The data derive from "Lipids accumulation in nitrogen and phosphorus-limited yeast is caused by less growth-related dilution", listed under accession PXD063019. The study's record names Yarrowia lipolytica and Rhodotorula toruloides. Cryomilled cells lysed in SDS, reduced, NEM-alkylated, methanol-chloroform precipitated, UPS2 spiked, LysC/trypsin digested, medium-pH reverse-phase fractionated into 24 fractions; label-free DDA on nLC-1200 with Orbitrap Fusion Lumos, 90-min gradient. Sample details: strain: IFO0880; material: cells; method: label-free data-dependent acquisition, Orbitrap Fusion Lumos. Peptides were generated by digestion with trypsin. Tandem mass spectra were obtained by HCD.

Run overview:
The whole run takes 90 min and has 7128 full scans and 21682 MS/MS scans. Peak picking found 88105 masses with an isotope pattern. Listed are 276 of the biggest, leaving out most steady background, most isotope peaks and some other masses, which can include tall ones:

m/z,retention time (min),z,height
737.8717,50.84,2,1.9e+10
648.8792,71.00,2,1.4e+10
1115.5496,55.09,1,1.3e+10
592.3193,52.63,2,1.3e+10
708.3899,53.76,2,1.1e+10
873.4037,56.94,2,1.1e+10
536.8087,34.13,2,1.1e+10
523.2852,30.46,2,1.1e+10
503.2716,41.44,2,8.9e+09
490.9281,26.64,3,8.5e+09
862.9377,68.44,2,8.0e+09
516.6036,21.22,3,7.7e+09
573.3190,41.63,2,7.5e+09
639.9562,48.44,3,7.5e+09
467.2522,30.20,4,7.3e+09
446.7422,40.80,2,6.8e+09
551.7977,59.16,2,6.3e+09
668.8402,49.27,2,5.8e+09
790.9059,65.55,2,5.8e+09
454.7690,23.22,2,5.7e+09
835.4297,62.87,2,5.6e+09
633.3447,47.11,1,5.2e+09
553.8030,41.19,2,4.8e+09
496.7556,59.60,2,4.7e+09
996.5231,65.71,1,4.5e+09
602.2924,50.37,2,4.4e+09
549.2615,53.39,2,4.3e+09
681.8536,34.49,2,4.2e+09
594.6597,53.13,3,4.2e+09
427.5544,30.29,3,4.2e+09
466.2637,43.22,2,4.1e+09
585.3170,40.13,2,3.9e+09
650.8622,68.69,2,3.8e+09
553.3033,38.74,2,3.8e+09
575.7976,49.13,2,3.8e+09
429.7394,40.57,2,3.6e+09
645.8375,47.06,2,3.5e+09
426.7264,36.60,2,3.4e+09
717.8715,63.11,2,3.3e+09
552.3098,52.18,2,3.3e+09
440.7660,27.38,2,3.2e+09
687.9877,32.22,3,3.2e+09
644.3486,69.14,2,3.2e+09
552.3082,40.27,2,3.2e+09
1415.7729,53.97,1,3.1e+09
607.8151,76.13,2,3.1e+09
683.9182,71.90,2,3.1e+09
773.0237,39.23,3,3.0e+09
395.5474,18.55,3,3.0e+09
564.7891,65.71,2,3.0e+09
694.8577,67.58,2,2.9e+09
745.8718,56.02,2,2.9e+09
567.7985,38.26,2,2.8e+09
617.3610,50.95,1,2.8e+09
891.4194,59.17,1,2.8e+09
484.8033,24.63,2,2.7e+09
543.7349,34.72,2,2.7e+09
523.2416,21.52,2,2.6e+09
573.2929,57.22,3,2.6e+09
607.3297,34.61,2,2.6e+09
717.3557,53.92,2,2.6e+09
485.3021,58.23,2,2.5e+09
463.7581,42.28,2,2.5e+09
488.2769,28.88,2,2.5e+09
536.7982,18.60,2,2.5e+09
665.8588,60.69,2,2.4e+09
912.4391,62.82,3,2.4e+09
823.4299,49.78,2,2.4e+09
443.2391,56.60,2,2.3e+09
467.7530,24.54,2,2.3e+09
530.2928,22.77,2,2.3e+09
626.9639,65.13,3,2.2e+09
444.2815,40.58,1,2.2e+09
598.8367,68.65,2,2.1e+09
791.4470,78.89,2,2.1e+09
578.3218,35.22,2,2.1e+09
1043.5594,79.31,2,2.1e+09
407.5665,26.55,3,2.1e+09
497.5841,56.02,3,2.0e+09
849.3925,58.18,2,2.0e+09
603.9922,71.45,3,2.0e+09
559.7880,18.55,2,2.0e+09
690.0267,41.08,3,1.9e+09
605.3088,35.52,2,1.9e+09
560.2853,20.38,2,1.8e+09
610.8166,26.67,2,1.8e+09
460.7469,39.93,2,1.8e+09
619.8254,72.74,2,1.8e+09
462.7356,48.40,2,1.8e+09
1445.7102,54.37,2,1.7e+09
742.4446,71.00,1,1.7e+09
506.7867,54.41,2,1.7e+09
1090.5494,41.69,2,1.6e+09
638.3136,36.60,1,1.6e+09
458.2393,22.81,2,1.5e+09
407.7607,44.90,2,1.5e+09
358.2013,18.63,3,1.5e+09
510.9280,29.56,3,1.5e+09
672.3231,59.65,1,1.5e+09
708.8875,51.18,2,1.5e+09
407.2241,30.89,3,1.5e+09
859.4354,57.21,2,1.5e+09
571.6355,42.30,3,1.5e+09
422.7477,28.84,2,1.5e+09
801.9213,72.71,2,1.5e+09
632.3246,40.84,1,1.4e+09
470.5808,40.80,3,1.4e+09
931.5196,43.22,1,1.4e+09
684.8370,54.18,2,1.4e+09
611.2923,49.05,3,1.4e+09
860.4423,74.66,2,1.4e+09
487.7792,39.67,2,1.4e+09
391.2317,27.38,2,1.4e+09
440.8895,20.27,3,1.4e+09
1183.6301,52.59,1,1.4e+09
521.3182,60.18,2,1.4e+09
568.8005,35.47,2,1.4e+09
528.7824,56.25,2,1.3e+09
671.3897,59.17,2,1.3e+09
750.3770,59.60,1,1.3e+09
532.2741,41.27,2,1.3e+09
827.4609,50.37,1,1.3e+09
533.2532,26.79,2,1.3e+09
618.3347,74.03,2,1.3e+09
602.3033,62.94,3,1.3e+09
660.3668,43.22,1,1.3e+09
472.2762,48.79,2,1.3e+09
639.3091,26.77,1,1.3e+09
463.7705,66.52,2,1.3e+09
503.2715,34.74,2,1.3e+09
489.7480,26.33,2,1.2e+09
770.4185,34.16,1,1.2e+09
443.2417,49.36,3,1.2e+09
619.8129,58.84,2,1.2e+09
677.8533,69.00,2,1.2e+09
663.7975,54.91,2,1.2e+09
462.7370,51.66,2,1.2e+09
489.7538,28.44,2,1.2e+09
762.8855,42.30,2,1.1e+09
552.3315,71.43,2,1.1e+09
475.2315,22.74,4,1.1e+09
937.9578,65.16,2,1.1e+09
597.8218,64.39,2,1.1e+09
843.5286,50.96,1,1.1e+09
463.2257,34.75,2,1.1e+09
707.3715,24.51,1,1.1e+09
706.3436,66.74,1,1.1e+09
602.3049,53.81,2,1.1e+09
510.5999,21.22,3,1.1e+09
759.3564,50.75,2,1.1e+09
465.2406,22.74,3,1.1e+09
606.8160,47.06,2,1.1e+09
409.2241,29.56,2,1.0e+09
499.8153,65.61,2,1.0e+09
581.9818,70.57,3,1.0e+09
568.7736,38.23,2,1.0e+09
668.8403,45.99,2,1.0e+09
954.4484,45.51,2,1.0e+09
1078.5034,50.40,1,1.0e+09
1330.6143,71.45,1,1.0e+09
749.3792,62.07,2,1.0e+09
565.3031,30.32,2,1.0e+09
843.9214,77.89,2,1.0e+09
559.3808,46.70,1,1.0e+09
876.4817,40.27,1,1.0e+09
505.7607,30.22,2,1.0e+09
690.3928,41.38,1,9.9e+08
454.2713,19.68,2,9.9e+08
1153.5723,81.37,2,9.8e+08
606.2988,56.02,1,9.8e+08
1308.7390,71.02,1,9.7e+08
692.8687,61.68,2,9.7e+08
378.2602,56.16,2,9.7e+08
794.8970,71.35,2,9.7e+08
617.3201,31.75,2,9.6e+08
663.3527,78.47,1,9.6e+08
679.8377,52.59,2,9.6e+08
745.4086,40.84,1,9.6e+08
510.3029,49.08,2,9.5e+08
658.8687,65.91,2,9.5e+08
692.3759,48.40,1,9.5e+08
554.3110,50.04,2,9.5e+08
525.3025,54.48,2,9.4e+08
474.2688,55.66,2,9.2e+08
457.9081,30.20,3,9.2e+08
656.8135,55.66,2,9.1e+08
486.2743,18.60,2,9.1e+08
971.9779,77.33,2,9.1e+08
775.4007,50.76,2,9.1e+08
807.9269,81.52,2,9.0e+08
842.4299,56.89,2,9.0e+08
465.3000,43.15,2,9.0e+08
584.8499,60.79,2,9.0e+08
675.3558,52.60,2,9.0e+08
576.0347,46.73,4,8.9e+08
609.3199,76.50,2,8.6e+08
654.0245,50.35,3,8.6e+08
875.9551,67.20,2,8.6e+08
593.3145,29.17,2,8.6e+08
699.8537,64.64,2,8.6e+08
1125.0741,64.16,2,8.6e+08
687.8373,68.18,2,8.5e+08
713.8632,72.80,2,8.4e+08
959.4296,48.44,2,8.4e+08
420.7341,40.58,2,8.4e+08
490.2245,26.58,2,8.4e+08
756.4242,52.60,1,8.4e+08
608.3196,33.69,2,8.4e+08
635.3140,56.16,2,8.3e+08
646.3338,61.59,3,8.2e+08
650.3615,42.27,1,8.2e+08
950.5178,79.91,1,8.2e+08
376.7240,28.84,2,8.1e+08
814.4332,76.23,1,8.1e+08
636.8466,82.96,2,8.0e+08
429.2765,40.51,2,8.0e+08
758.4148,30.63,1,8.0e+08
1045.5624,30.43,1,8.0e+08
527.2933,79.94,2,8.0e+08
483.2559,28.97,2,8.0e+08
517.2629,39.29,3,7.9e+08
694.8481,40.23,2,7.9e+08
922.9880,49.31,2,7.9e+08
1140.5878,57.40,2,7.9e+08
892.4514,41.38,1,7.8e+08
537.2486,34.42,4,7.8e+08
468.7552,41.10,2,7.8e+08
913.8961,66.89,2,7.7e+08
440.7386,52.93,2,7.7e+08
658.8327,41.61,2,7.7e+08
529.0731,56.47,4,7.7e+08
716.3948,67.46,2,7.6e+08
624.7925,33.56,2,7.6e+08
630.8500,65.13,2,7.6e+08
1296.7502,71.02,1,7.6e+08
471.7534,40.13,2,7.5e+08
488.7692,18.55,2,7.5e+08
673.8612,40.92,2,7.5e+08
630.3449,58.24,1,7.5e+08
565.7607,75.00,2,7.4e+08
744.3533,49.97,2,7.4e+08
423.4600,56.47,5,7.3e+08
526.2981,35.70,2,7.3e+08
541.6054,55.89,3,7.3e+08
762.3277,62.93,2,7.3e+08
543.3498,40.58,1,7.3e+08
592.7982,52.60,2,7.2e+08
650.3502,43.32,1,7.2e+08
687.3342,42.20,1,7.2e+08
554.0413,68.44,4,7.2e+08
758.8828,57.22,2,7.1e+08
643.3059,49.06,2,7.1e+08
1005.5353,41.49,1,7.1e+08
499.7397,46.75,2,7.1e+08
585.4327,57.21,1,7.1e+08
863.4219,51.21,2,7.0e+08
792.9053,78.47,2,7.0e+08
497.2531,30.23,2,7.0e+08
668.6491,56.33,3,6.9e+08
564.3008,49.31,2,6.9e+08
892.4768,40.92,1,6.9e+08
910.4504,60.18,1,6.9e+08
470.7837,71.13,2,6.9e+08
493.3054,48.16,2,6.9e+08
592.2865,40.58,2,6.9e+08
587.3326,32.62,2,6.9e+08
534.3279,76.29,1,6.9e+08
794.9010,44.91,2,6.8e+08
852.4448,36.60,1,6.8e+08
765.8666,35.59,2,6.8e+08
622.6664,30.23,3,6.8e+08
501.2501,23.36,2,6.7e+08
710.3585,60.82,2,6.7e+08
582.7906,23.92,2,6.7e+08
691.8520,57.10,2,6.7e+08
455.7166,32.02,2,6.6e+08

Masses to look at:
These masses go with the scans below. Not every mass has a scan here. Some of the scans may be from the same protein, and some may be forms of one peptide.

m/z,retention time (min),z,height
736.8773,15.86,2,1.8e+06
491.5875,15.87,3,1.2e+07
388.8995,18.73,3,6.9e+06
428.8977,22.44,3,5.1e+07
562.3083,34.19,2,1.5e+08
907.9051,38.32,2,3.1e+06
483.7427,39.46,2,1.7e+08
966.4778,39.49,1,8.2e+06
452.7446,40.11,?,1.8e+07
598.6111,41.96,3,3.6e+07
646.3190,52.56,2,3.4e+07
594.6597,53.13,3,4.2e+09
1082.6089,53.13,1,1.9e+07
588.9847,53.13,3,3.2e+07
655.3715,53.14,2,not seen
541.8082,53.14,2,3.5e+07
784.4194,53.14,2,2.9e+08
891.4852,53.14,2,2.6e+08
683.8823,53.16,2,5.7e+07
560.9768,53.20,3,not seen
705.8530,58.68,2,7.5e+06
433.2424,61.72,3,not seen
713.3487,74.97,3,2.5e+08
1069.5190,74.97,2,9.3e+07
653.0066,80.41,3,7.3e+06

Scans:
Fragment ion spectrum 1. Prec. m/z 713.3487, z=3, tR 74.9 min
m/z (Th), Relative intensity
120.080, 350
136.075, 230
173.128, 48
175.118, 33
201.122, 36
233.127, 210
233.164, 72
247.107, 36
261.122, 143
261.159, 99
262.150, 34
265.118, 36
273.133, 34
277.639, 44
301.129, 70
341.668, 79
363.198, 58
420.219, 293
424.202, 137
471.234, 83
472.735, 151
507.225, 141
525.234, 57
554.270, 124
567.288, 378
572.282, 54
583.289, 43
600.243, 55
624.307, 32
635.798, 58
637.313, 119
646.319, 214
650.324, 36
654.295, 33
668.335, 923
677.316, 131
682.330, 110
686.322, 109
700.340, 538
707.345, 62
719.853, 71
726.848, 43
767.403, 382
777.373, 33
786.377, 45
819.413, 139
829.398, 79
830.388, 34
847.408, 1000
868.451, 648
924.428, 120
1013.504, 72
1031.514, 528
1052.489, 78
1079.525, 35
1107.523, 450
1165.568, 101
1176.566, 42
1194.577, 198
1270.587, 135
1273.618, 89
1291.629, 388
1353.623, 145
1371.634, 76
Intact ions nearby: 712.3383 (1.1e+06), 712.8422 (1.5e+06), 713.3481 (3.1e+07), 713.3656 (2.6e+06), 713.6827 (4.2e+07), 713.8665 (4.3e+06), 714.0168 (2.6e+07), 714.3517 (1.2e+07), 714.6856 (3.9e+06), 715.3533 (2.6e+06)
Rank 1: HYGLTQFPYYTVTFGTSR
Reliability: confident, 99%
Fragment assignments: 175.118 y1; 262.150 y2; 363.198 y3; 420.219 y4; 567.288 y5; 668.335 y6; 767.403 y7; 868.451 y8; 1031.514 y9; 1194.577 y10; 1291.629 y11; 646.319 y11^2+; 719.853 y12^2+; 301.129 b2; 471.234 b4; 572.282 b5; 700.340 b6; 847.408 b7; 472.735 b8^2+; 1107.523 b9; 554.270 b9^2+; 1270.587 b10; 635.798 b10^2+; 1371.634 b11; 686.322 b11^2+; 786.377 b13^2+; 650.324 y6-H2O; 1013.504 y9-H2O; 1176.566 y10-H2O; 1273.618 y11-H2O; 637.313 y11-H2O^2+; 277.639 b5-H2O^2+; 682.330 b6-H2O; 341.668 b6-H2O^2+; 829.398 b7-H2O; 830.388 b7-NH3; 1353.623 b11-H2O; 677.316 b11-H2O^2+; 726.848 b12-H2O^2+; 777.373 b13-H2O^2+; 273.133 a2; 819.413 a7; 1079.525 a9; 707.345 p-H2O^3+; 173.128 int TV-CO; 201.122 int TV; 233.127 int PY-CO; 247.107 int YT-H2O; 261.122 int PY; 265.118 int YT; 525.234 int PYYT; 120.080 immonium F; 136.075 immonium Y

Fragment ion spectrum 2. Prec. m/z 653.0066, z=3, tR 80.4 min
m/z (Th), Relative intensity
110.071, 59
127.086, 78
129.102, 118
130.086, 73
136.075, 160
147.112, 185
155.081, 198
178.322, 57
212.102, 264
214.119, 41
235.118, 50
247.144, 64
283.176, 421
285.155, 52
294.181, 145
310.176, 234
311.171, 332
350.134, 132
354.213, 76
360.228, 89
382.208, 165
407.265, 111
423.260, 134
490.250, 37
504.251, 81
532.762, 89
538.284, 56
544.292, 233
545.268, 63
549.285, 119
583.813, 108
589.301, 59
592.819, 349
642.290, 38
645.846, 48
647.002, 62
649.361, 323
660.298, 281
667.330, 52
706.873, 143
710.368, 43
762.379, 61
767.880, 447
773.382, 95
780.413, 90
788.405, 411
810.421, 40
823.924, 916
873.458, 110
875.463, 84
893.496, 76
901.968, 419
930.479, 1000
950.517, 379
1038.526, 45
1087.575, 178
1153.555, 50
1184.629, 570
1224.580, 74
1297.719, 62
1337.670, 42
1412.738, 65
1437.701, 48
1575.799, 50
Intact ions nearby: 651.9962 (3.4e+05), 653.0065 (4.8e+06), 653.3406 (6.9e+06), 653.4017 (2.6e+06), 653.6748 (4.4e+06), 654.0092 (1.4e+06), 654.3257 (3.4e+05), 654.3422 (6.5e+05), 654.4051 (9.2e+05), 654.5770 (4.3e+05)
Rank 1: PGGVAYDLPHGLLEDIYK
Reliability: confident, 99%
Fragment assignments: 147.112 y1; 310.176 y2; 423.260 y3; 538.284 y4; 667.330 y5; 780.413 y6; 893.496 y7; 950.517 y8; 1087.575 y9; 544.292 y9^2+; 1184.629 y10; 592.819 y10^2+; 1297.719 y11; 649.361 y11^2+; 1412.738 y12; 706.873 y12^2+; 1575.799 y13; 788.405 y13^2+; 823.924 y14^2+; 873.458 y15^2+; 901.968 y16^2+; 930.479 y17^2+; 155.081 b2; 212.102 b3; 311.171 b4; 382.208 b5; 545.268 b6; 660.298 b7; 773.382 b8; 504.251 b10^2+; 532.762 b11^2+; 589.301 b12^2+; 645.846 b13^2+; 710.368 b14^2+; 767.880 b15^2+; 129.102 y1-H2O; 130.086 y1-NH3; 583.813 y10-H2O^2+; 642.290 b7-H2O; 127.086 a2; 283.176 a4; 354.213 a5; 647.002 p-H2O^3+; 214.119 int GGV; 235.118 int PH; 285.155 int GGVA; 350.134 int AYD; 110.071 immonium H; 136.075 immonium Y

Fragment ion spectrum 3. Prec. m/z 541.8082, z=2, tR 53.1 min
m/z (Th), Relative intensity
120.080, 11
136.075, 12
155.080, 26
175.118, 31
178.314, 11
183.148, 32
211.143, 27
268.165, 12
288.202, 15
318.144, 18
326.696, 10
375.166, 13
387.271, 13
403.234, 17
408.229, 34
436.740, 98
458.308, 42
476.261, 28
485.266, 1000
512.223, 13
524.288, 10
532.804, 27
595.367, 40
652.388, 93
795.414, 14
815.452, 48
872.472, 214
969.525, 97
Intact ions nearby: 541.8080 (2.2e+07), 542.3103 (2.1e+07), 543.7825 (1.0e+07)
Rank 1: IPGYGHAVLR
Reliability: confident, 99%
Fragment assignments: 175.118 y1; 288.202 y2; 387.271 y3; 458.308 y4; 595.367 y5; 652.388 y6; 326.696 y6^2+; 815.452 y7; 408.229 y7^2+; 872.472 y8; 436.740 y8^2+; 969.525 y9; 485.266 y9^2+; 211.143 b2; 268.165 b3; 795.414 b8; 183.148 a2; 532.804 p-H2O^2+; 155.080 int PG; 318.144 int PGY; 375.166 int PGYG; 512.223 int PGYGH; 136.075 immonium Y

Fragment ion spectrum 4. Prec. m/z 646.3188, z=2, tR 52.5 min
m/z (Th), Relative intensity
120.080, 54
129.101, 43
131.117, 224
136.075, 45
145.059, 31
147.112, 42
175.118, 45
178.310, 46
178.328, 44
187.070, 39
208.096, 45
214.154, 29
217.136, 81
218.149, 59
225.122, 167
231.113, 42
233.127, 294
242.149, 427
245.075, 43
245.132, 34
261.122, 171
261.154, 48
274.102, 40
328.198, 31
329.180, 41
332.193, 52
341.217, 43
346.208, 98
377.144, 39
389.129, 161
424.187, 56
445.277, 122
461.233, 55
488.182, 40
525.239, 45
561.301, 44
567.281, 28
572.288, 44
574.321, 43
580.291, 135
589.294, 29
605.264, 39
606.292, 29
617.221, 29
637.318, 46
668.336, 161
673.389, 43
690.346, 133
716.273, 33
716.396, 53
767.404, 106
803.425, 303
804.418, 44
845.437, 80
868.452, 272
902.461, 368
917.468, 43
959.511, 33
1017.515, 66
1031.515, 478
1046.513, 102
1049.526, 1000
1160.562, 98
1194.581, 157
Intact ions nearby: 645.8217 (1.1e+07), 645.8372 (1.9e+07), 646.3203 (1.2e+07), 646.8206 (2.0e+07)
Relative to scan 1, the neutral mass is about 846.40 Da lighter. Shared peaks include that scan's y1, y6, y7, y8, y9 and y10. Shifted by that mass: that scan's b9 to 261.122 (b2 here), b10 to 424.187 (b3 here), b11 to 525.239 (b4 here).
Rank 1: PYYTVTFGTSR
Reliability: confident, 99%
Fragment assignments: 175.118 y1; 668.336 y6; 767.404 y7; 868.452 y8; 1031.515 y9; 1194.581 y10; 261.122 b2; 424.187 b3; 525.239 b4; 606.292 b5-H2O; 233.127 a2; 637.318 p-H2O^2+; 120.080 immonium F; 136.075 immonium Y

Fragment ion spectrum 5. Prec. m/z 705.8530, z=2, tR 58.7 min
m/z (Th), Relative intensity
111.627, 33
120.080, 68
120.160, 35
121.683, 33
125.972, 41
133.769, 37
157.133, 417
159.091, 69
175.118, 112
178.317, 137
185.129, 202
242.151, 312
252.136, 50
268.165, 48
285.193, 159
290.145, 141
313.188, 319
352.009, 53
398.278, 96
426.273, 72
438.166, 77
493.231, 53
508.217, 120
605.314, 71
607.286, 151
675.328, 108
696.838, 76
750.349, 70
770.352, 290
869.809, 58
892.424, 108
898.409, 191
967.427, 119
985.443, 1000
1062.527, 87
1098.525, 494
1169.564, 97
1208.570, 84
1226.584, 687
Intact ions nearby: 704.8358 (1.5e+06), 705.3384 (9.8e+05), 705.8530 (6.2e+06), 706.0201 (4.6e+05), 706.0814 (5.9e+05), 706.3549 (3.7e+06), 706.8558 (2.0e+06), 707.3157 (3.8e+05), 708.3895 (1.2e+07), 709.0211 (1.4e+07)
Rank 1: AIGALSQYVW[+31.9898]DR
Reliability: probable, 90%
Fragment assignments: 175.118 y1; 290.145 y2; 508.217 y3; 607.286 y4; 770.352 y5; 898.409 y6; 985.443 y7; 1098.525 y8; 1169.564 y9; 1226.584 y10; 185.129 b2; 242.151 b3; 313.188 b4; 426.273 b5; 967.427 y7-H2O; 1208.570 y10-H2O; 157.133 a2; 285.193 a4; 398.278 a5; 159.091 immonium W

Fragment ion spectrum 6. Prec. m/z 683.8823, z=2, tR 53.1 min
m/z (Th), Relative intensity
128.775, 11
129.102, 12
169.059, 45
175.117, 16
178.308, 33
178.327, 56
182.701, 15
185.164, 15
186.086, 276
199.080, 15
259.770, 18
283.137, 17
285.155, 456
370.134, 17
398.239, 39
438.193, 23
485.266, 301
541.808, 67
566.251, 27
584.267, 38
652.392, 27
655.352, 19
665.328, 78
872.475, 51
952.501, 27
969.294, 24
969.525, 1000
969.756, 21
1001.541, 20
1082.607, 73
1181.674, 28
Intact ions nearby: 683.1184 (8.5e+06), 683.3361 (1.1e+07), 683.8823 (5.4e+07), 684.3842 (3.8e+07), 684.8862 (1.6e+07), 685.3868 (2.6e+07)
Compared with scan 3, the neutral mass is about 284.15 Da heavier. The two peak together, so the shorter may have broken off the longer in the ion source. The peaks in common include scan 3's y1, y6, y8, y9 and y9^2+.
Rank 1: GQVIPGYGHAVLR
Reliability: confident, 99%
Fragment assignments: 175.117 y1; 652.392 y6; 872.475 y8; 969.525 y9; 485.266 y9^2+; 1082.607 y10; 541.808 y10^2+; 1181.674 y11; 186.086 b2; 285.155 b3; 398.239 b4; 952.501 y9-NH3; 169.059 b2-NH3

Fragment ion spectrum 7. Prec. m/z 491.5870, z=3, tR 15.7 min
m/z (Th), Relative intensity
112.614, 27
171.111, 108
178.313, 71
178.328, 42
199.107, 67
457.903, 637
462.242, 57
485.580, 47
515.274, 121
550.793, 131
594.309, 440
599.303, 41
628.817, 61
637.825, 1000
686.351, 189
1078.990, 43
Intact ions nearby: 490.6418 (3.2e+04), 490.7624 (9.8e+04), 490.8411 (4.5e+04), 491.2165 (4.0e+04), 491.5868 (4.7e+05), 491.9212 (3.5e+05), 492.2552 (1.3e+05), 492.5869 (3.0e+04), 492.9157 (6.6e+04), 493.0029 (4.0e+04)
Rank 1: TPSSASSARPTAPSR
Reliability: probable, 90%
Fragment assignments: 515.274 y10^2+; 550.793 y11^2+; 594.309 y12^2+; 637.825 y13^2+; 686.351 y14^2+; 457.903 y14^3+; 199.107 b2; 628.817 y13-H2O^2+; 171.111 a2; 485.580 p-H2O^3+

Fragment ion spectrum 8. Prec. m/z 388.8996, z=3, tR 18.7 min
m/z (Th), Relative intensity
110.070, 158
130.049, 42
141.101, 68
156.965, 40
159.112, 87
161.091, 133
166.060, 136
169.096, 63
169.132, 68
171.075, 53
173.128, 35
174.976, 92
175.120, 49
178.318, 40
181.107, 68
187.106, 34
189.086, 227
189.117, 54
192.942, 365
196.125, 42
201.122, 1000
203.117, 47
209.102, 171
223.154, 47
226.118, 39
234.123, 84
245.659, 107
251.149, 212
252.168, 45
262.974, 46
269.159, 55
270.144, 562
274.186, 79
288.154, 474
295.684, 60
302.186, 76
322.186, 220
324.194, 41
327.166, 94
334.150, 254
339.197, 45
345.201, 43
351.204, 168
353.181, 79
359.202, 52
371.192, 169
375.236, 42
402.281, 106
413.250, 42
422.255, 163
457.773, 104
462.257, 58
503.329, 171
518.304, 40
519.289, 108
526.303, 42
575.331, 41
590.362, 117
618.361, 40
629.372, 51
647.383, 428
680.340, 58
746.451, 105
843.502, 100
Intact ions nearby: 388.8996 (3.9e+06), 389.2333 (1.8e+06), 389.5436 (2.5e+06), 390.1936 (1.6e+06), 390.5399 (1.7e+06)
Rank 1: IHAPVGSTVRK
Reliability: confident, 99%
Fragment assignments: 402.281 y3; 503.329 y4; 252.168 y4^2+; 590.362 y5; 295.684 y5^2+; 647.383 y6; 324.194 y6^2+; 746.451 y7; 843.502 y8; 422.255 y8^2+; 457.773 y9^2+; 526.303 y10^2+; 351.204 y10^3+; 251.149 b2; 322.186 b3; 518.304 b5; 575.331 b6; 629.372 y6-H2O; 413.250 y8-H2O^2+; 223.154 a2; 141.101 int AP-CO; 161.091 int ST-CO; 169.096 int AP; 171.075 int ST-H2O; 173.128 int TV-CO; 181.107 int HA-CO; 189.086 int ST; 201.122 int TV; 209.102 int HA; 270.144 int STV-H2O; 288.154 int STV; 110.070 immonium H

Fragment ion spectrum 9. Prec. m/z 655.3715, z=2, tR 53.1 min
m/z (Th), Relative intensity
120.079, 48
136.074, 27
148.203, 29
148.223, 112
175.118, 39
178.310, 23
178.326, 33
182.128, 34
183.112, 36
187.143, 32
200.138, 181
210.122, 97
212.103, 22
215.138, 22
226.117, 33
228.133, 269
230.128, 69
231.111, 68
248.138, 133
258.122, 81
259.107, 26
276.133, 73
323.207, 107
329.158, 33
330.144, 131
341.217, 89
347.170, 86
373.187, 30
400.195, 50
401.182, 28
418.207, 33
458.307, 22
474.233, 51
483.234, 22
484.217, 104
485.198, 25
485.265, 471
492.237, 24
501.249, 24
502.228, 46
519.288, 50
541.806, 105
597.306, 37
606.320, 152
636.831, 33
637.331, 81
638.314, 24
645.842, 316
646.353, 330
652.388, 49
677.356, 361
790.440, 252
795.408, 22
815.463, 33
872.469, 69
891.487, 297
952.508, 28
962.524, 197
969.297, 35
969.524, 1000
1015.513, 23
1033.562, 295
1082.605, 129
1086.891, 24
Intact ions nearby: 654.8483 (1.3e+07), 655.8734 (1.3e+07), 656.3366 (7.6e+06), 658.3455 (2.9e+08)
Relative to scan 6, the neutral mass is about 57.02 Da lighter. Shared peaks include scan 6's y1, y6, y8, y9, y9^2+, y10 and y10^2+. Shifted by that mass: that scan's b3 to 228.133 (b2 here), b4 to 341.217 (b3 here).
Rank 1: QVIPGYGHAVLR
Reliability: confident, 99%
Fragment assignments: 175.118 y1; 458.307 y4; 652.388 y6; 872.469 y8; 969.524 y9; 485.265 y9^2+; 1082.605 y10; 541.806 y10^2+; 228.133 b2; 341.217 b3; 210.122 b2-H2O; 323.207 b3-H2O; 418.207 b8-NH3^2+; 200.138 a2; 136.074 immonium Y

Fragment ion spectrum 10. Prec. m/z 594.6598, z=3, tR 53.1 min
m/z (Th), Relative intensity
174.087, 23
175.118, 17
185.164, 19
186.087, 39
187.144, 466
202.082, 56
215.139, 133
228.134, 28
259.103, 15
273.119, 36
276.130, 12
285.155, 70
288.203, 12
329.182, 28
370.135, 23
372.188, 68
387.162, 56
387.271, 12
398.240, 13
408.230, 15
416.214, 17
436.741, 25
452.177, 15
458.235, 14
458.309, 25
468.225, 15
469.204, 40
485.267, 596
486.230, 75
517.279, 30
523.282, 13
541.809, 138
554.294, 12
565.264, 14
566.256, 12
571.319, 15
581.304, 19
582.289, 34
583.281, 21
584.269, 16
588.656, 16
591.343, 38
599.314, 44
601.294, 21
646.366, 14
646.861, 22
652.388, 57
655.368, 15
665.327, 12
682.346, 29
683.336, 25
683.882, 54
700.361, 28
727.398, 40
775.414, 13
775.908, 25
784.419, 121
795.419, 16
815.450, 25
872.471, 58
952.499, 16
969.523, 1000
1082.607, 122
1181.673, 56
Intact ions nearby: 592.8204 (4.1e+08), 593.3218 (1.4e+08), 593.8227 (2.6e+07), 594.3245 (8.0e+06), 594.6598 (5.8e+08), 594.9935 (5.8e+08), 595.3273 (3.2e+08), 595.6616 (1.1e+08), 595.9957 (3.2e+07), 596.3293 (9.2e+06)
Against scan 6, the neutral mass is about 415.21 Da heavier. The two peak together, so the shorter may have broken off the longer in the ion source. The peaks in common include scan 6's y1, y6, y8, y9, y9^2+, y10, y10^2+ and y11. Moved by the same mass: that scan's b2 to 601.294 (b6 here), b3 to 700.361 (b7 here).
Rank 1: TLNSGQVIPGYGHAVLR
Reliability: confident, 99%
Fragment assignments: 175.118 y1; 288.203 y2; 387.271 y3; 458.309 y4; 652.388 y6; 815.450 y7; 408.230 y7^2+; 872.471 y8; 436.741 y8^2+; 969.523 y9; 485.267 y9^2+; 1082.607 y10; 541.809 y10^2+; 1181.673 y11; 591.343 y11^2+; 655.368 y12^2+; 683.882 y13^2+; 727.398 y14^2+; 784.419 y15^2+; 523.282 y15^3+; 215.139 b2; 329.182 b3; 416.214 b4; 601.294 b6; 700.361 b7; 952.499 y9-NH3; 646.861 y12-NH3^2+; 775.414 y15-H2O^2+; 775.908 y15-NH3^2+; 583.281 b6-H2O; 584.269 b6-NH3; 682.346 b7-H2O; 683.336 b7-NH3; 795.419 b16-H2O^2+; 187.144 a2; 588.656 p-H2O^3+; 174.087 int NS-CO; 186.087 int GQ; 202.082 int NS; 228.134 int LN; 259.103 int NSG; 273.119 int SGQ; 285.155 int GQV; 372.188 int LNSG; 387.162 int NSGQ; 398.240 int GQVI

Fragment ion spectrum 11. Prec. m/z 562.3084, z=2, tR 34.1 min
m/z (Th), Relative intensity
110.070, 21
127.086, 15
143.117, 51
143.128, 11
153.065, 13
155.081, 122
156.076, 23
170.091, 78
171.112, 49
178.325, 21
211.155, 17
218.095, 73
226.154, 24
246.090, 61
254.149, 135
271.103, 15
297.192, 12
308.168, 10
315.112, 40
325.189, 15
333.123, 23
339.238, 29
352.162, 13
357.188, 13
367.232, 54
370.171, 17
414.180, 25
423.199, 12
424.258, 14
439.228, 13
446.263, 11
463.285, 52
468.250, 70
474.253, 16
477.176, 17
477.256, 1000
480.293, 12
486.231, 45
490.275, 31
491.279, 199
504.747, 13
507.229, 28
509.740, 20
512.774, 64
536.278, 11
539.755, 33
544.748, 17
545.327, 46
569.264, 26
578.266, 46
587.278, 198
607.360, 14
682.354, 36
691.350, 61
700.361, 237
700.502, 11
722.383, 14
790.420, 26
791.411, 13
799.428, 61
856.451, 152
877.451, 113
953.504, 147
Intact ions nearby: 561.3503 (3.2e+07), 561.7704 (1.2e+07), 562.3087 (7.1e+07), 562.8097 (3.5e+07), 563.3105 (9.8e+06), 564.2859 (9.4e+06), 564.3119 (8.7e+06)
Rank 1: VAPGVLTEH[+15.9949]GK
Reliability: possible, 55%
Fragment assignments: 357.188 y3; 486.231 y4; 587.278 y5; 700.361 y6; 799.428 y7; 856.451 y8; 953.504 y9; 477.256 y9^2+; 512.774 y10^2+; 171.112 b2; 325.189 b4; 424.258 b5; 569.264 y5-H2O; 682.354 y6-H2O; 468.250 y9-H2O^2+; 143.117 a2; 297.192 a4; 127.086 int PG-CO; 155.081 int PG; 254.149 int PGV; 367.232 int PGVL; 110.070 immonium H

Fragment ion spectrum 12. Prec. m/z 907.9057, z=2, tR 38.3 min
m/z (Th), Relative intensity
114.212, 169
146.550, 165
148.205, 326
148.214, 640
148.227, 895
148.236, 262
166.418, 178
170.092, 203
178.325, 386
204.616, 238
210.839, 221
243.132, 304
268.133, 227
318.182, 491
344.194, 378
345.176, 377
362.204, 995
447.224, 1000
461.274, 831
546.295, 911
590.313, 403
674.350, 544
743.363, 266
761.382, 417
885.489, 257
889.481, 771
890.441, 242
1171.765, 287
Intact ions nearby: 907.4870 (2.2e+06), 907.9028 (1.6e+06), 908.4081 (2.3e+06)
Rank 1: none found

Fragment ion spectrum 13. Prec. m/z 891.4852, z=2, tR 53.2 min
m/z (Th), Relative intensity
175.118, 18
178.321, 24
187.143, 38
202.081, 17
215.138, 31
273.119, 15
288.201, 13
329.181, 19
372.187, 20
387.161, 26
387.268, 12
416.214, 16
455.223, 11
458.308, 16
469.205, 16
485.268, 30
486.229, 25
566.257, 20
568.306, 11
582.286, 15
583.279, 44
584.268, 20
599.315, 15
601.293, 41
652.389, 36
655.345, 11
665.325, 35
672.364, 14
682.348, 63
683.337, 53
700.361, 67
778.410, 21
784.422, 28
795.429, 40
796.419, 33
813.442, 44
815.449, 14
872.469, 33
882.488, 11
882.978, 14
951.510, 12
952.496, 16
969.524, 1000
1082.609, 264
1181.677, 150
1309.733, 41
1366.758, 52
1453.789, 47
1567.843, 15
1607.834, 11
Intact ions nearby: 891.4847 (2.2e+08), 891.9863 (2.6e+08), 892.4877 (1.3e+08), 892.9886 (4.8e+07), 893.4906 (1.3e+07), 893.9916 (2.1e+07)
The same neutral mass as scan 10, in a different charge state and at about the same time. Recurring here: scan 10's y6, y7, y8, y9, y9^2+, y10, y11 and y15^2+.
Rank 1: TLNSGQVIPGYGHAVLR
Reliability: confident, 99%
Fragment assignments: 175.118 y1; 288.201 y2; 387.268 y3; 458.308 y4; 652.389 y6; 815.449 y7; 872.469 y8; 969.524 y9; 485.268 y9^2+; 1082.609 y10; 1181.677 y11; 1309.733 y12; 1366.758 y13; 1453.789 y14; 1567.843 y15; 784.422 y15^2+; 215.138 b2; 329.181 b3; 416.214 b4; 601.293 b6; 700.361 b7; 813.442 b8; 1607.834 b16; 952.496 y9-NH3; 455.223 b5-H2O; 583.279 b6-H2O; 584.268 b6-NH3; 682.348 b7-H2O; 683.337 b7-NH3; 795.429 b8-H2O; 796.419 b8-NH3; 187.143 a2; 672.364 a7; 882.488 p-H2O^2+; 882.978 p-NH3^2+; 202.081 int NS; 273.119 int SGQ; 372.187 int LNSG; 387.161 int NSGQ

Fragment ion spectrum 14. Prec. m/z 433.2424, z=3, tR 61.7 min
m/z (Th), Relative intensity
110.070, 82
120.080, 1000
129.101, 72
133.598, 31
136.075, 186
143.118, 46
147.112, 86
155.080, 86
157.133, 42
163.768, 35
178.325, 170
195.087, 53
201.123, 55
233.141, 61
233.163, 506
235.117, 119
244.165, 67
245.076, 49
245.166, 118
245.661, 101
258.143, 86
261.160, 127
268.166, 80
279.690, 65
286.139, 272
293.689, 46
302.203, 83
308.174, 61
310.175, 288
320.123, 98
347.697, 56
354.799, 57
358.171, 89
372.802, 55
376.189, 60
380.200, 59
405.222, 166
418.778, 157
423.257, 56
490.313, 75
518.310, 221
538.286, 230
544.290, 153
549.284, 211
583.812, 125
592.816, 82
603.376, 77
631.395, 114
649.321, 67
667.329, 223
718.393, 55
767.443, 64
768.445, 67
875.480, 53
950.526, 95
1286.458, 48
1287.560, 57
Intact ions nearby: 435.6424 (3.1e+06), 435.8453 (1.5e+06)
Relative to scan 2, the neutral mass is about 659.29 Da lighter. Shared peaks include scan 2's y1, y2, y3, y4, y5, y8, y9^2+ and y10^2+.
Rank 1: LPHGLLEDIYK
Reliability: confident, 99%
Fragment assignments: 147.112 y1; 310.175 y2; 423.257 y3; 538.286 y4; 667.329 y5; 950.526 y8; 544.290 y9^2+; 592.816 y10^2+; 405.222 b4; 518.310 b5; 631.395 b6; 129.101 y1-H2O; 649.321 y5-H2O; 875.480 y7-H2O; 583.812 y10-H2O^2+; 490.313 a5; 110.070 immonium H; 136.075 immonium Y

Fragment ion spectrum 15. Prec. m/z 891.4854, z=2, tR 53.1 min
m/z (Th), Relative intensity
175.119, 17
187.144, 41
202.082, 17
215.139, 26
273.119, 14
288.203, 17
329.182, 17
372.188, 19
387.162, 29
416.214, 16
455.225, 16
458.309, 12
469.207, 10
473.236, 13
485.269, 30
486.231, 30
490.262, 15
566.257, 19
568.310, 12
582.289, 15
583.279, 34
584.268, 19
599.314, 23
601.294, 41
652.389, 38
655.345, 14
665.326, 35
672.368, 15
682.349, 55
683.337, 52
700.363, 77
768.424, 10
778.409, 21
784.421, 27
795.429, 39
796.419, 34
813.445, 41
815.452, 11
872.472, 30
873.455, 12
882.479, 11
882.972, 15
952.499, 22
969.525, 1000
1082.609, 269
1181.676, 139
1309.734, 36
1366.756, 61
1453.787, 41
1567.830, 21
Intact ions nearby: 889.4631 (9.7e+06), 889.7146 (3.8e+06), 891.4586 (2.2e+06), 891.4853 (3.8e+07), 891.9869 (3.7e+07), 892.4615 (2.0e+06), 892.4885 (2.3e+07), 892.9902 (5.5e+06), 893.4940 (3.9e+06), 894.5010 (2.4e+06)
Same precursor as scan 13 and at about the same time. Shared peaks include that scan's y9^2+, y10, y11, y12, y13, y14, y15 and y15^2+.
Rank 1: TLNSGQVIPGYGHAVLR
Reliability: confident, 99%
Fragment assignments: 175.119 y1; 288.203 y2; 458.309 y4; 652.389 y6; 815.452 y7; 872.472 y8; 969.525 y9; 485.269 y9^2+; 1082.609 y10; 1181.676 y11; 1309.734 y12; 1366.756 y13; 1453.787 y14; 1567.830 y15; 784.421 y15^2+; 215.139 b2; 329.182 b3; 416.214 b4; 473.236 b5; 601.294 b6; 700.363 b7; 813.445 b8; 952.499 y9-NH3; 455.225 b5-H2O; 583.279 b6-H2O; 584.268 b6-NH3; 682.349 b7-H2O; 683.337 b7-NH3; 795.429 b8-H2O; 796.419 b8-NH3; 187.144 a2; 672.368 a7; 882.479 p-H2O^2+; 882.972 p-NH3^2+; 202.082 int NS; 273.119 int SGQ; 372.188 int LNSG; 387.162 int NSGQ

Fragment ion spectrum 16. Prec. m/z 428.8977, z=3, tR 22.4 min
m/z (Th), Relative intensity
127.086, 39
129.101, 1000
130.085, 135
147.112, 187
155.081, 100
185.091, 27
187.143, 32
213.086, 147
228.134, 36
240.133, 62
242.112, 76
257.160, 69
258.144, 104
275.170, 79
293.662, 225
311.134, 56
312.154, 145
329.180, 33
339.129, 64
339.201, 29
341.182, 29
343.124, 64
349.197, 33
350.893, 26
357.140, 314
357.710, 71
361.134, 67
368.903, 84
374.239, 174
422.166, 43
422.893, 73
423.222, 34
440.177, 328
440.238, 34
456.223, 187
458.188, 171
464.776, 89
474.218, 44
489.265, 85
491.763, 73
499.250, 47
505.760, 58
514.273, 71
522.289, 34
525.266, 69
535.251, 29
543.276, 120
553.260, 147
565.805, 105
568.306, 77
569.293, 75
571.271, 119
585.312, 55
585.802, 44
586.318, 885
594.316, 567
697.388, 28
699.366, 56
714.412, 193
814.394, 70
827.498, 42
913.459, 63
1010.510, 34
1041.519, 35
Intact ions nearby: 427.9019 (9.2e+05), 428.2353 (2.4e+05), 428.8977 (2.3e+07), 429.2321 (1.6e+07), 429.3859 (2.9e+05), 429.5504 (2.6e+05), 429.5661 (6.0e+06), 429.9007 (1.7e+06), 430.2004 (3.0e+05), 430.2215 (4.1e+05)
Rank 1: KEESPAPAAEKK
Reliability: possible, 45%
Fragment assignments: 147.112 y1; 714.412 y7; 357.710 y7^2+; 514.273 y10^2+; 258.144 b2; 474.218 b4; 571.271 b5; 129.101 y1-H2O; 130.085 y1-NH3; 697.388 y7-NH3; 349.197 y7-NH3^2+; 1010.510 y10-NH3; 505.760 y10-NH3^2+; 240.133 b2-H2O; 185.091 b3-H2O^2+; 553.260 b5-H2O; 543.276 a5; 422.893 p-H2O^3+; 423.222 p-NH3^3+

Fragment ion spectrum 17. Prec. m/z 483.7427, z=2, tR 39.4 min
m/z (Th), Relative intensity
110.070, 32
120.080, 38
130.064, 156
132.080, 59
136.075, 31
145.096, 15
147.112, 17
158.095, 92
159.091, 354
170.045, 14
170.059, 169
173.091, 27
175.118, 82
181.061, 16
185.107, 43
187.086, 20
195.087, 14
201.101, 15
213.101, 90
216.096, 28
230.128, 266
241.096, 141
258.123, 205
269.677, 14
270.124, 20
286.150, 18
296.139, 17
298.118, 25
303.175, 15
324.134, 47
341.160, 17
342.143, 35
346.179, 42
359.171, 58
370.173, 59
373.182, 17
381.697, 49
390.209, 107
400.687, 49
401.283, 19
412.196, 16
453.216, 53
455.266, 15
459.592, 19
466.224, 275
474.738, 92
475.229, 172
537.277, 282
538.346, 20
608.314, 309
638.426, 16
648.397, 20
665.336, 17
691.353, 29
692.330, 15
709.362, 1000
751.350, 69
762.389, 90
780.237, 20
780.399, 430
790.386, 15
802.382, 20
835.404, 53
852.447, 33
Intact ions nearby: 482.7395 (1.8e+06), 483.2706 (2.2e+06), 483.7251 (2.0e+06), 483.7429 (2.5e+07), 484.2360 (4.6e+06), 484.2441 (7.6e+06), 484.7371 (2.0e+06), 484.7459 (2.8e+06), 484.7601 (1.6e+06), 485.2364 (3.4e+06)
Rank 1: WATAFSQR
Reliability: confident, 99%
Fragment assignments: 175.118 y1; 303.175 y2; 390.209 y3; 537.277 y4; 608.314 y5; 709.362 y6; 780.399 y7; 258.123 b2; 359.171 b3; 286.150 y2-NH3; 373.182 y3-NH3; 691.353 y6-H2O; 692.330 y6-NH3; 346.179 y6-H2O^2+; 762.389 y7-H2O; 381.697 y7-H2O^2+; 341.160 b3-H2O; 412.196 b4-H2O; 230.128 a2; 474.738 p-H2O^2+; 475.229 p-NH3^2+; 145.096 int AT-CO; 173.091 int AT; 216.096 int SQ; 120.080 immonium F; 159.091 immonium W

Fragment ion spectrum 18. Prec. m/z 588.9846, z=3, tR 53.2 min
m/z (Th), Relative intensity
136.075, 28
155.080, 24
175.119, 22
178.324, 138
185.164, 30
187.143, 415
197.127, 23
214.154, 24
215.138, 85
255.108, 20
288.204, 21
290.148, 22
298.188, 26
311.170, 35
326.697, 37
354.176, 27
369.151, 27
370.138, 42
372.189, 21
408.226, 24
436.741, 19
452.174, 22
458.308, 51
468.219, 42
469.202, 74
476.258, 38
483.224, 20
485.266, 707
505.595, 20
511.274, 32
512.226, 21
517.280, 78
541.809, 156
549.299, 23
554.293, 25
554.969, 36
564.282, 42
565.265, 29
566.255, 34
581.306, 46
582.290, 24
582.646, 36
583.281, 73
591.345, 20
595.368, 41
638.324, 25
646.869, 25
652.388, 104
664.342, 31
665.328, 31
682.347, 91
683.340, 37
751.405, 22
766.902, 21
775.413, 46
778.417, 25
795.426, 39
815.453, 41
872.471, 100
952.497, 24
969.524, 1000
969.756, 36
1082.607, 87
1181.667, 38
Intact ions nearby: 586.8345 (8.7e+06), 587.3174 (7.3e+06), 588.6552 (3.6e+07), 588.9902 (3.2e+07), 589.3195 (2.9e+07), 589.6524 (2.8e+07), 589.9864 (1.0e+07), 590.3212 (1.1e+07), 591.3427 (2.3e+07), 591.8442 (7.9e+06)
Against scan 13, the neutral mass is about 17.02 Da lighter. Shared peaks include scan 13's y4, y6, y7, y8, y9, y9^2+, y10 and y11. Moved by the same mass: scan 13's b7 to 683.340.
Rank 1: TLNSGQ[-17.0265]VIPGYGHAVLR
Reliability: possible, 60%
Lower-ranked matches: TLN[-17.0265]SGQVIPGYGHAVLR, unlikely, 10%
The doubt is over which residue is modified.
Fragment assignments under the best match: 175.119 y1; 288.204 y2; 458.308 y4; 595.368 y5; 298.188 y5^2+; 652.388 y6; 326.697 y6^2+; 815.453 y7; 408.226 y7^2+; 872.471 y8; 436.741 y8^2+; 969.524 y9; 485.266 y9^2+; 1082.607 y10; 541.809 y10^2+; 1181.667 y11; 591.345 y11^2+; 215.138 b2; 683.340 b7; 952.497 y9-NH3; 766.902 y15-H2O^2+; 197.127 b2-H2O; 311.170 b3-H2O; 566.255 b6-H2O; 665.328 b7-H2O; 778.417 b8-H2O; 187.143 a2; 155.080 int PG; 370.138 int NSGQ[-17.0265]; 372.189 int LNSG; 512.226 int PGYGH; 136.075 immonium Y

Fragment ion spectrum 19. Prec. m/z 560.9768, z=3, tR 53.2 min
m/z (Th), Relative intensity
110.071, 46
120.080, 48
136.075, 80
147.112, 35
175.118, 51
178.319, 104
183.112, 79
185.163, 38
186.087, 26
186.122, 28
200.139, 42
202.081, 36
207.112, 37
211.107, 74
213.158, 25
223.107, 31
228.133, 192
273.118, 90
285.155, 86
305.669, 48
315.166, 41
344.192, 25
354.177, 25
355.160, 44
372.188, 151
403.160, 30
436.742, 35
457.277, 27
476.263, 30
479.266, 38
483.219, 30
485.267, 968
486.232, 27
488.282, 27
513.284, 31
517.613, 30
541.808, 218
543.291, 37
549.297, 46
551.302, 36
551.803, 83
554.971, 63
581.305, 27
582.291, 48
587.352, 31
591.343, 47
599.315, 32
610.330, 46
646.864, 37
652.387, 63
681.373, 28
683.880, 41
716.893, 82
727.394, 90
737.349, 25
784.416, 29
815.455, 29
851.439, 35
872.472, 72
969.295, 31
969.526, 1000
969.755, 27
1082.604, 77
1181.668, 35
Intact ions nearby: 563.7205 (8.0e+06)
Compared with scan 13, the neutral mass is about 101.05 Da lighter. Recurring here: that scan's y6, y7, y8, y9, y9^2+, y10, y11 and y15^2+. Moved by the same mass: scan 13's b3 to 228.133 (b2 here), b4 to 315.166 (b3 here), b7 to 599.315 (b6 here).
Rank 1: LNSGQVIPGYGHAVLR
Reliability: confident, 99%
Fragment assignments: 175.118 y1; 652.387 y6; 815.455 y7; 872.472 y8; 436.742 y8^2+; 969.526 y9; 485.267 y9^2+; 1082.604 y10; 541.808 y10^2+; 1181.668 y11; 591.343 y11^2+; 683.880 y13^2+; 727.394 y14^2+; 784.416 y15^2+; 228.133 b2; 315.166 b3; 372.188 b4; 599.315 b6; 646.864 y12-NH3^2+; 211.107 b2-NH3; 354.177 b4-H2O; 355.160 b4-NH3; 483.219 b5-NH3; 581.305 b6-H2O; 582.291 b6-NH3; 200.139 a2; 344.192 a4; 554.971 p-H2O^3+; 185.163 int VI-CO; 186.087 int GQ; 202.081 int NS; 213.158 int VI; 273.118 int SGQ; 285.155 int GQV; 110.071 immonium H; 136.075 immonium Y

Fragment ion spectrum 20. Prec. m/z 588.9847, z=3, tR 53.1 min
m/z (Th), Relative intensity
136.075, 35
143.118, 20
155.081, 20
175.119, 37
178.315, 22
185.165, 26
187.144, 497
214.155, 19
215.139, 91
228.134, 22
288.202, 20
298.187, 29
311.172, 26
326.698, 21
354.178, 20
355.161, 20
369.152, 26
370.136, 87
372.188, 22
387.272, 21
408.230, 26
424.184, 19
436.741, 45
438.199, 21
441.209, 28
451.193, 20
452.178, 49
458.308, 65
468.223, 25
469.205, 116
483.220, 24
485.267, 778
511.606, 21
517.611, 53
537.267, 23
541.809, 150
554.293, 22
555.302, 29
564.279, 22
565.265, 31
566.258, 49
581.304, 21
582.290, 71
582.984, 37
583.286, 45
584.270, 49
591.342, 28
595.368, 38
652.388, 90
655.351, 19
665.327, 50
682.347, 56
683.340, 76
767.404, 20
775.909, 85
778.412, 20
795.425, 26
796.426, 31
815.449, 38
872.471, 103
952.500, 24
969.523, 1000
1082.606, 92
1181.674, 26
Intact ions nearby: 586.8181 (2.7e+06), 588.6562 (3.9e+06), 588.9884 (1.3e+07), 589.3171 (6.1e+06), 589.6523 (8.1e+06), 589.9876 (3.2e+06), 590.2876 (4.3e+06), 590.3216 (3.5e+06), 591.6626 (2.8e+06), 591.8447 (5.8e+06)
Rank 1: TLN[-17.0265]SGQVIPGYGHAVLR
Reliability: possible, 40%
Lower-ranked matches: TLNSGQ[-17.0265]VIPGYGHAVLR, unlikely, 30%
The doubt is over which residue is modified.
Fragment assignments under the best match: 175.119 y1; 288.202 y2; 387.272 y3; 458.308 y4; 595.368 y5; 298.187 y5^2+; 652.388 y6; 326.698 y6^2+; 815.449 y7; 408.230 y7^2+; 872.471 y8; 436.741 y8^2+; 969.523 y9; 485.267 y9^2+; 1082.606 y10; 541.809 y10^2+; 1181.674 y11; 591.342 y11^2+; 775.909 y15^2+; 555.302 y16^3+; 215.139 b2; 584.270 b6; 683.340 b7; 796.426 b8; 952.500 y9-NH3; 438.199 b5-H2O; 566.258 b6-H2O; 665.327 b7-H2O; 778.412 b8-H2O; 187.144 a2; 582.984 p-H2O^3+; 155.081 int PG; 228.134 int QV; 355.161 int LN[-17.0265]SG; 370.136 int N[-17.0265]SGQ; 372.188 int SGQV; 136.075 immonium Y

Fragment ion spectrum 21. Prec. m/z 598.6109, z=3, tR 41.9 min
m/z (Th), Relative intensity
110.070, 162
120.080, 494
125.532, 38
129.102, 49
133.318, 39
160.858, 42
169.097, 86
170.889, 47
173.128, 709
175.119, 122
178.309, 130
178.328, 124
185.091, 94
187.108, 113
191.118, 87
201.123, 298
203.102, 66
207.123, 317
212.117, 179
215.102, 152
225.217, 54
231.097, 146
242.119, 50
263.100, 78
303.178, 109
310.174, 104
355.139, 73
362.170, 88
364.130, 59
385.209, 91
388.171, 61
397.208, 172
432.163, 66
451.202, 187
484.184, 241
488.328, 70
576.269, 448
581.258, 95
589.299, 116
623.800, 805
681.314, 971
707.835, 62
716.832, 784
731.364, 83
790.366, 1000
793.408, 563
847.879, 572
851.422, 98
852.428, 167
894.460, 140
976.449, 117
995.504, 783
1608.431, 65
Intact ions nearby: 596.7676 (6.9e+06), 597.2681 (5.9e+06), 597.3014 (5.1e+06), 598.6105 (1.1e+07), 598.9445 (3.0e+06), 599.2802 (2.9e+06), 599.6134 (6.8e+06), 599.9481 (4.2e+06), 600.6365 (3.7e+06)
Rank 1: VDFADGGRPSPNGFSDR
Reliability: confident, 99%
Fragment assignments: 175.119 y1; 976.449 y9; 623.800 y12^2+; 681.314 y13^2+; 716.832 y14^2+; 790.366 y15^2+; 847.879 y16^2+; 215.102 b2; 362.170 b3; 388.171 y7-NH3^2+; 187.108 a2; 185.091 int PS; 263.100 int DF; 120.080 immonium F

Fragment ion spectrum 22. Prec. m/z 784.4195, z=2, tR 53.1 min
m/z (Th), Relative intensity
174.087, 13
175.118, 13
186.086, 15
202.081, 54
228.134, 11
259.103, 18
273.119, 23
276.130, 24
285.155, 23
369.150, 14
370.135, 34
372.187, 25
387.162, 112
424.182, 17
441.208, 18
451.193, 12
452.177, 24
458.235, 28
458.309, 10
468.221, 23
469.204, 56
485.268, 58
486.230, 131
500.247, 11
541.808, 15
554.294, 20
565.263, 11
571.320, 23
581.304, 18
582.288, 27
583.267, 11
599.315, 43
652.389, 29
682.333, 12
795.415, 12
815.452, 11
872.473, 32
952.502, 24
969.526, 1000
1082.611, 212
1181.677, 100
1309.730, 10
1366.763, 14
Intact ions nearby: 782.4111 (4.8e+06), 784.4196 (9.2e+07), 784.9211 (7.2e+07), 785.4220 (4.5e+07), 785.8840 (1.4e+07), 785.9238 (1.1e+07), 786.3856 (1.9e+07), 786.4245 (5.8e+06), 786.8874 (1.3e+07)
Relative to scan 19, the neutral mass is about 113.08 Da lighter. Recurring here: that scan's y6, y7, y8, y9, y9^2+, y10, y10^2+ and y11. Shifted by that mass: scan 19's b3 to 202.081 (b2 here), b4 to 259.103 (b3 here), b6 to 486.230 (b5 here).
Rank 1: NSGQVIPGYGHAVLR
Reliability: confident, 99%
Fragment assignments: 175.118 y1; 458.309 y4; 652.389 y6; 815.452 y7; 872.473 y8; 969.526 y9; 485.268 y9^2+; 1082.611 y10; 541.808 y10^2+; 1181.677 y11; 1309.730 y12; 1366.763 y13; 202.081 b2; 259.103 b3; 387.162 b4; 486.230 b5; 599.315 b6; 952.502 y9-NH3; 369.150 b4-H2O; 370.135 b4-NH3; 468.221 b5-H2O; 469.204 b5-NH3; 581.304 b6-H2O; 582.288 b6-NH3; 174.087 a2; 458.235 a5; 571.320 a6; 186.086 int GQ; 228.134 int QV; 273.119 int SGQ; 285.155 int GQV; 372.187 int SGQV

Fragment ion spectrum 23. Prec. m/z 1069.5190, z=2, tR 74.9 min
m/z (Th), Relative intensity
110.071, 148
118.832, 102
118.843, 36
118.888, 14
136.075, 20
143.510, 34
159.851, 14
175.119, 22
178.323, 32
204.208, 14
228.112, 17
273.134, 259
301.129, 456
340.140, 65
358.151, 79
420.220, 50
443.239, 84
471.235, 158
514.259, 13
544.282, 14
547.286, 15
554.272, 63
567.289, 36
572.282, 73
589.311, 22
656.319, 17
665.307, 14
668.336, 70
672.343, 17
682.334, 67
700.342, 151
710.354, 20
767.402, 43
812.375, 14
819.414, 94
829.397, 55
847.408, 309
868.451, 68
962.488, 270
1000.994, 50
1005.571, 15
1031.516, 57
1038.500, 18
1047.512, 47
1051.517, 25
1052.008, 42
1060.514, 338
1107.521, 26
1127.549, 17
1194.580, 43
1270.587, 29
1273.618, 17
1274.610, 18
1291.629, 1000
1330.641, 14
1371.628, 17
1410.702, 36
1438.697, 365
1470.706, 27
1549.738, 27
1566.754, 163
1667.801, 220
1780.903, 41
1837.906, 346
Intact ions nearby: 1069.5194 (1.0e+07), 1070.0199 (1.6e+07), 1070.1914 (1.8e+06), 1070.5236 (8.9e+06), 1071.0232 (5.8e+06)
The same neutral mass as scan 1, in a different charge state and at about the same time. Shared peaks include that scan's y4, y5, y6, y7, y8, y9, y10 and y11.
Rank 1: HYGLTQFPYYTVTFGTSR
Reliability: confident, 99%
Fragment assignments: 175.119 y1; 420.220 y4; 567.289 y5; 668.336 y6; 767.402 y7; 868.451 y8; 1031.516 y9; 1194.580 y10; 1291.629 y11; 1438.697 y12; 1566.754 y13; 1667.801 y14; 1780.903 y15; 1837.906 y16; 1000.994 y17^2+; 301.129 b2; 358.151 b3; 471.235 b4; 572.282 b5; 700.342 b6; 847.408 b7; 1107.521 b9; 554.272 b9^2+; 1270.587 b10; 1371.628 b11; 1470.706 b12; 1273.618 y11-H2O; 1274.610 y11-NH3; 1549.738 y13-NH3; 340.140 b3-H2O; 682.334 b6-H2O; 829.397 b7-H2O; 273.134 a2; 443.239 a4; 672.343 a6; 819.414 a7; 1060.514 p-H2O^2+; 110.071 immonium H; 136.075 immonium Y

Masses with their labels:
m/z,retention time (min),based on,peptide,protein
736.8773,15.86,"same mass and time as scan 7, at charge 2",TPSSASSARPTAPSR,BY PROTMAP: gi|472584386|gb|EMS21980.1| mRNA binding post-transcriptional regulator (Csx1) [Rhodosporidium toruloides NP11] gi|647395277|emb|CDR36570.1| RHTO0S02e03928g1_1 [Rhodosporidium toruloides] (A0A0K3CG20)
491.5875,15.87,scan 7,TPSSASSARPTAPSR,BY PROTMAP: gi|472584386|gb|EMS21980.1| mRNA binding post-transcriptional regulator (Csx1) [Rhodosporidium toruloides NP11] gi|647395277|emb|CDR36570.1| RHTO0S02e03928g1_1 [Rhodosporidium toruloides] (A0A0K3CG20)
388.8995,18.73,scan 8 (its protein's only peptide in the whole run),IHAPVGSTVRK,RNA polymerase II subunit A C-terminal domain phosphatase (A0A2T0AB46) (rests on one peptide)
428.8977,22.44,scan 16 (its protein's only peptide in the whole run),KEESPAPAAEKK (only a guess),"Eukaryotic peptide chain release factor GTP-binding subunit (A0A1H6PT90), if the peptide is right (rests on one peptide)"
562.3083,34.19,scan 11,VAPGVLTEH[+15.9949]GK (uncertain),"Citrate synthase (A0A0K3CN89), if the peptide is right"
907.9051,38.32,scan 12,unknown,-
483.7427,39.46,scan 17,WATAFSQR,BY PROTMAP: gi|472588267|gb|EMS25739.1| NADH dehydrogenase (Ubiquinone) Fe-S protein 2 [Rhodosporidium toruloides NP11] gi|647396053|emb|CDR38075.1| RHTO0S03e03004g1_1 [Rhodosporidium toruloides] (A0A0K3CIH4)
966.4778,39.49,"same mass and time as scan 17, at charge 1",WATAFSQR,BY PROTMAP: gi|472588267|gb|EMS25739.1| NADH dehydrogenase (Ubiquinone) Fe-S protein 2 [Rhodosporidium toruloides NP11] gi|647396053|emb|CDR38075.1| RHTO0S03e03004g1_1 [Rhodosporidium toruloides] (A0A0K3CIH4)
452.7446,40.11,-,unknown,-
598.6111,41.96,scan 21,VDFADGGRPSPNGFSDR,BY PROTMAP: gi|472584386|gb|EMS21980.1| mRNA binding post-transcriptional regulator (Csx1) [Rhodosporidium toruloides NP11] gi|647395277|emb|CDR36570.1| RHTO0S02e03928g1_1 [Rhodosporidium toruloides] (A0A0K3CG20)
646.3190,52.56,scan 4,PYYTVTFGTSR,Citrate synthase (A0A0K3CN89)
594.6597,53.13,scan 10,TLNSGQVIPGYGHAVLR,Citrate synthase (A0A0K3CN89)
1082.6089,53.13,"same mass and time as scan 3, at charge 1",IPGYGHAVLR,Citrate synthase (A0A0K3CN89)
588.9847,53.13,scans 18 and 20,TLNSGQ[-17.0265]VIPGYGHAVLR (uncertain),"Citrate synthase (A0A0K3CN89), if the peptide is right"
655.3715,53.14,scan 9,QVIPGYGHAVLR,Citrate synthase (A0A0K3CN89)
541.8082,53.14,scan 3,IPGYGHAVLR,Citrate synthase (A0A0K3CN89)
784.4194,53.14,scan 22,NSGQVIPGYGHAVLR,Citrate synthase (A0A0K3CN89)
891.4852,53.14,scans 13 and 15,TLNSGQVIPGYGHAVLR,Citrate synthase (A0A0K3CN89)
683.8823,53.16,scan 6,GQVIPGYGHAVLR,Citrate synthase (A0A0K3CN89)
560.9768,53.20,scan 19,LNSGQVIPGYGHAVLR,Citrate synthase (A0A0K3CN89)
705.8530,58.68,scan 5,AIGALSQYVW[+31.9898]DR,Citrate synthase (A0A0K3CN89)
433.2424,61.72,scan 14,LPHGLLEDIYK,BY PROTMAP: gi|472588267|gb|EMS25739.1| NADH dehydrogenase (Ubiquinone) Fe-S protein 2 [Rhodosporidium toruloides NP11] gi|647396053|emb|CDR38075.1| RHTO0S03e03004g1_1 [Rhodosporidium toruloides] (A0A0K3CIH4)
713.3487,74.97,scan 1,HYGLTQFPYYTVTFGTSR,Citrate synthase (A0A0K3CN89)
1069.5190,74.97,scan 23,HYGLTQFPYYTVTFGTSR,Citrate synthase (A0A0K3CN89)
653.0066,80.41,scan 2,PGGVAYDLPHGLLEDIYK,BY PROTMAP: gi|472588267|gb|EMS25739.1| NADH dehydrogenase (Ubiquinone) Fe-S protein 2 [Rhodosporidium toruloides NP11] gi|647396053|emb|CDR38075.1| RHTO0S03e03004g1_1 [Rhodosporidium toruloides] (A0A0K3CIH4)

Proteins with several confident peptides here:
- Scans 1, 3, 4, 5, 6, 9, 10, 13, 15, 19, 22 and 23: 9 peptides of Citrate synthase (FGENESH: predicted gene_15.241, A0A0K3CN89). These scans cover residues 328-344 and 406-435 of its 457 residues. Scans 11, 18 and 20 may belong here too.
- Scans 2, 14 and 17: 3 peptides of BY PROTMAP: gi|472588267|gb|EMS25739.1| NADH dehydrogenase (Ubiquinone) Fe-S protein 2 [Rhodosporidium toruloides NP11] gi|647396053|emb|CDR38075.1| RHTO0S03e03004g1_1 [Rhodosporidium toruloides] (FGENESH: predicted gene_8.153, A0A0K3CIH4). These scans cover residues 239-264 of its 473 residues.
- Scans 7 and 21: 2 peptides of BY PROTMAP: gi|472584386|gb|EMS21980.1| mRNA binding post-transcriptional regulator (Csx1) [Rhodosporidium toruloides NP11] gi|647395277|emb|CDR36570.1| RHTO0S02e03928g1_1 [Rhodosporidium toruloides] (FGENESH: predicted gene_8.385, A0A0K3CG20). These scans cover residues 95-109 and 948-964 of its 1074 residues.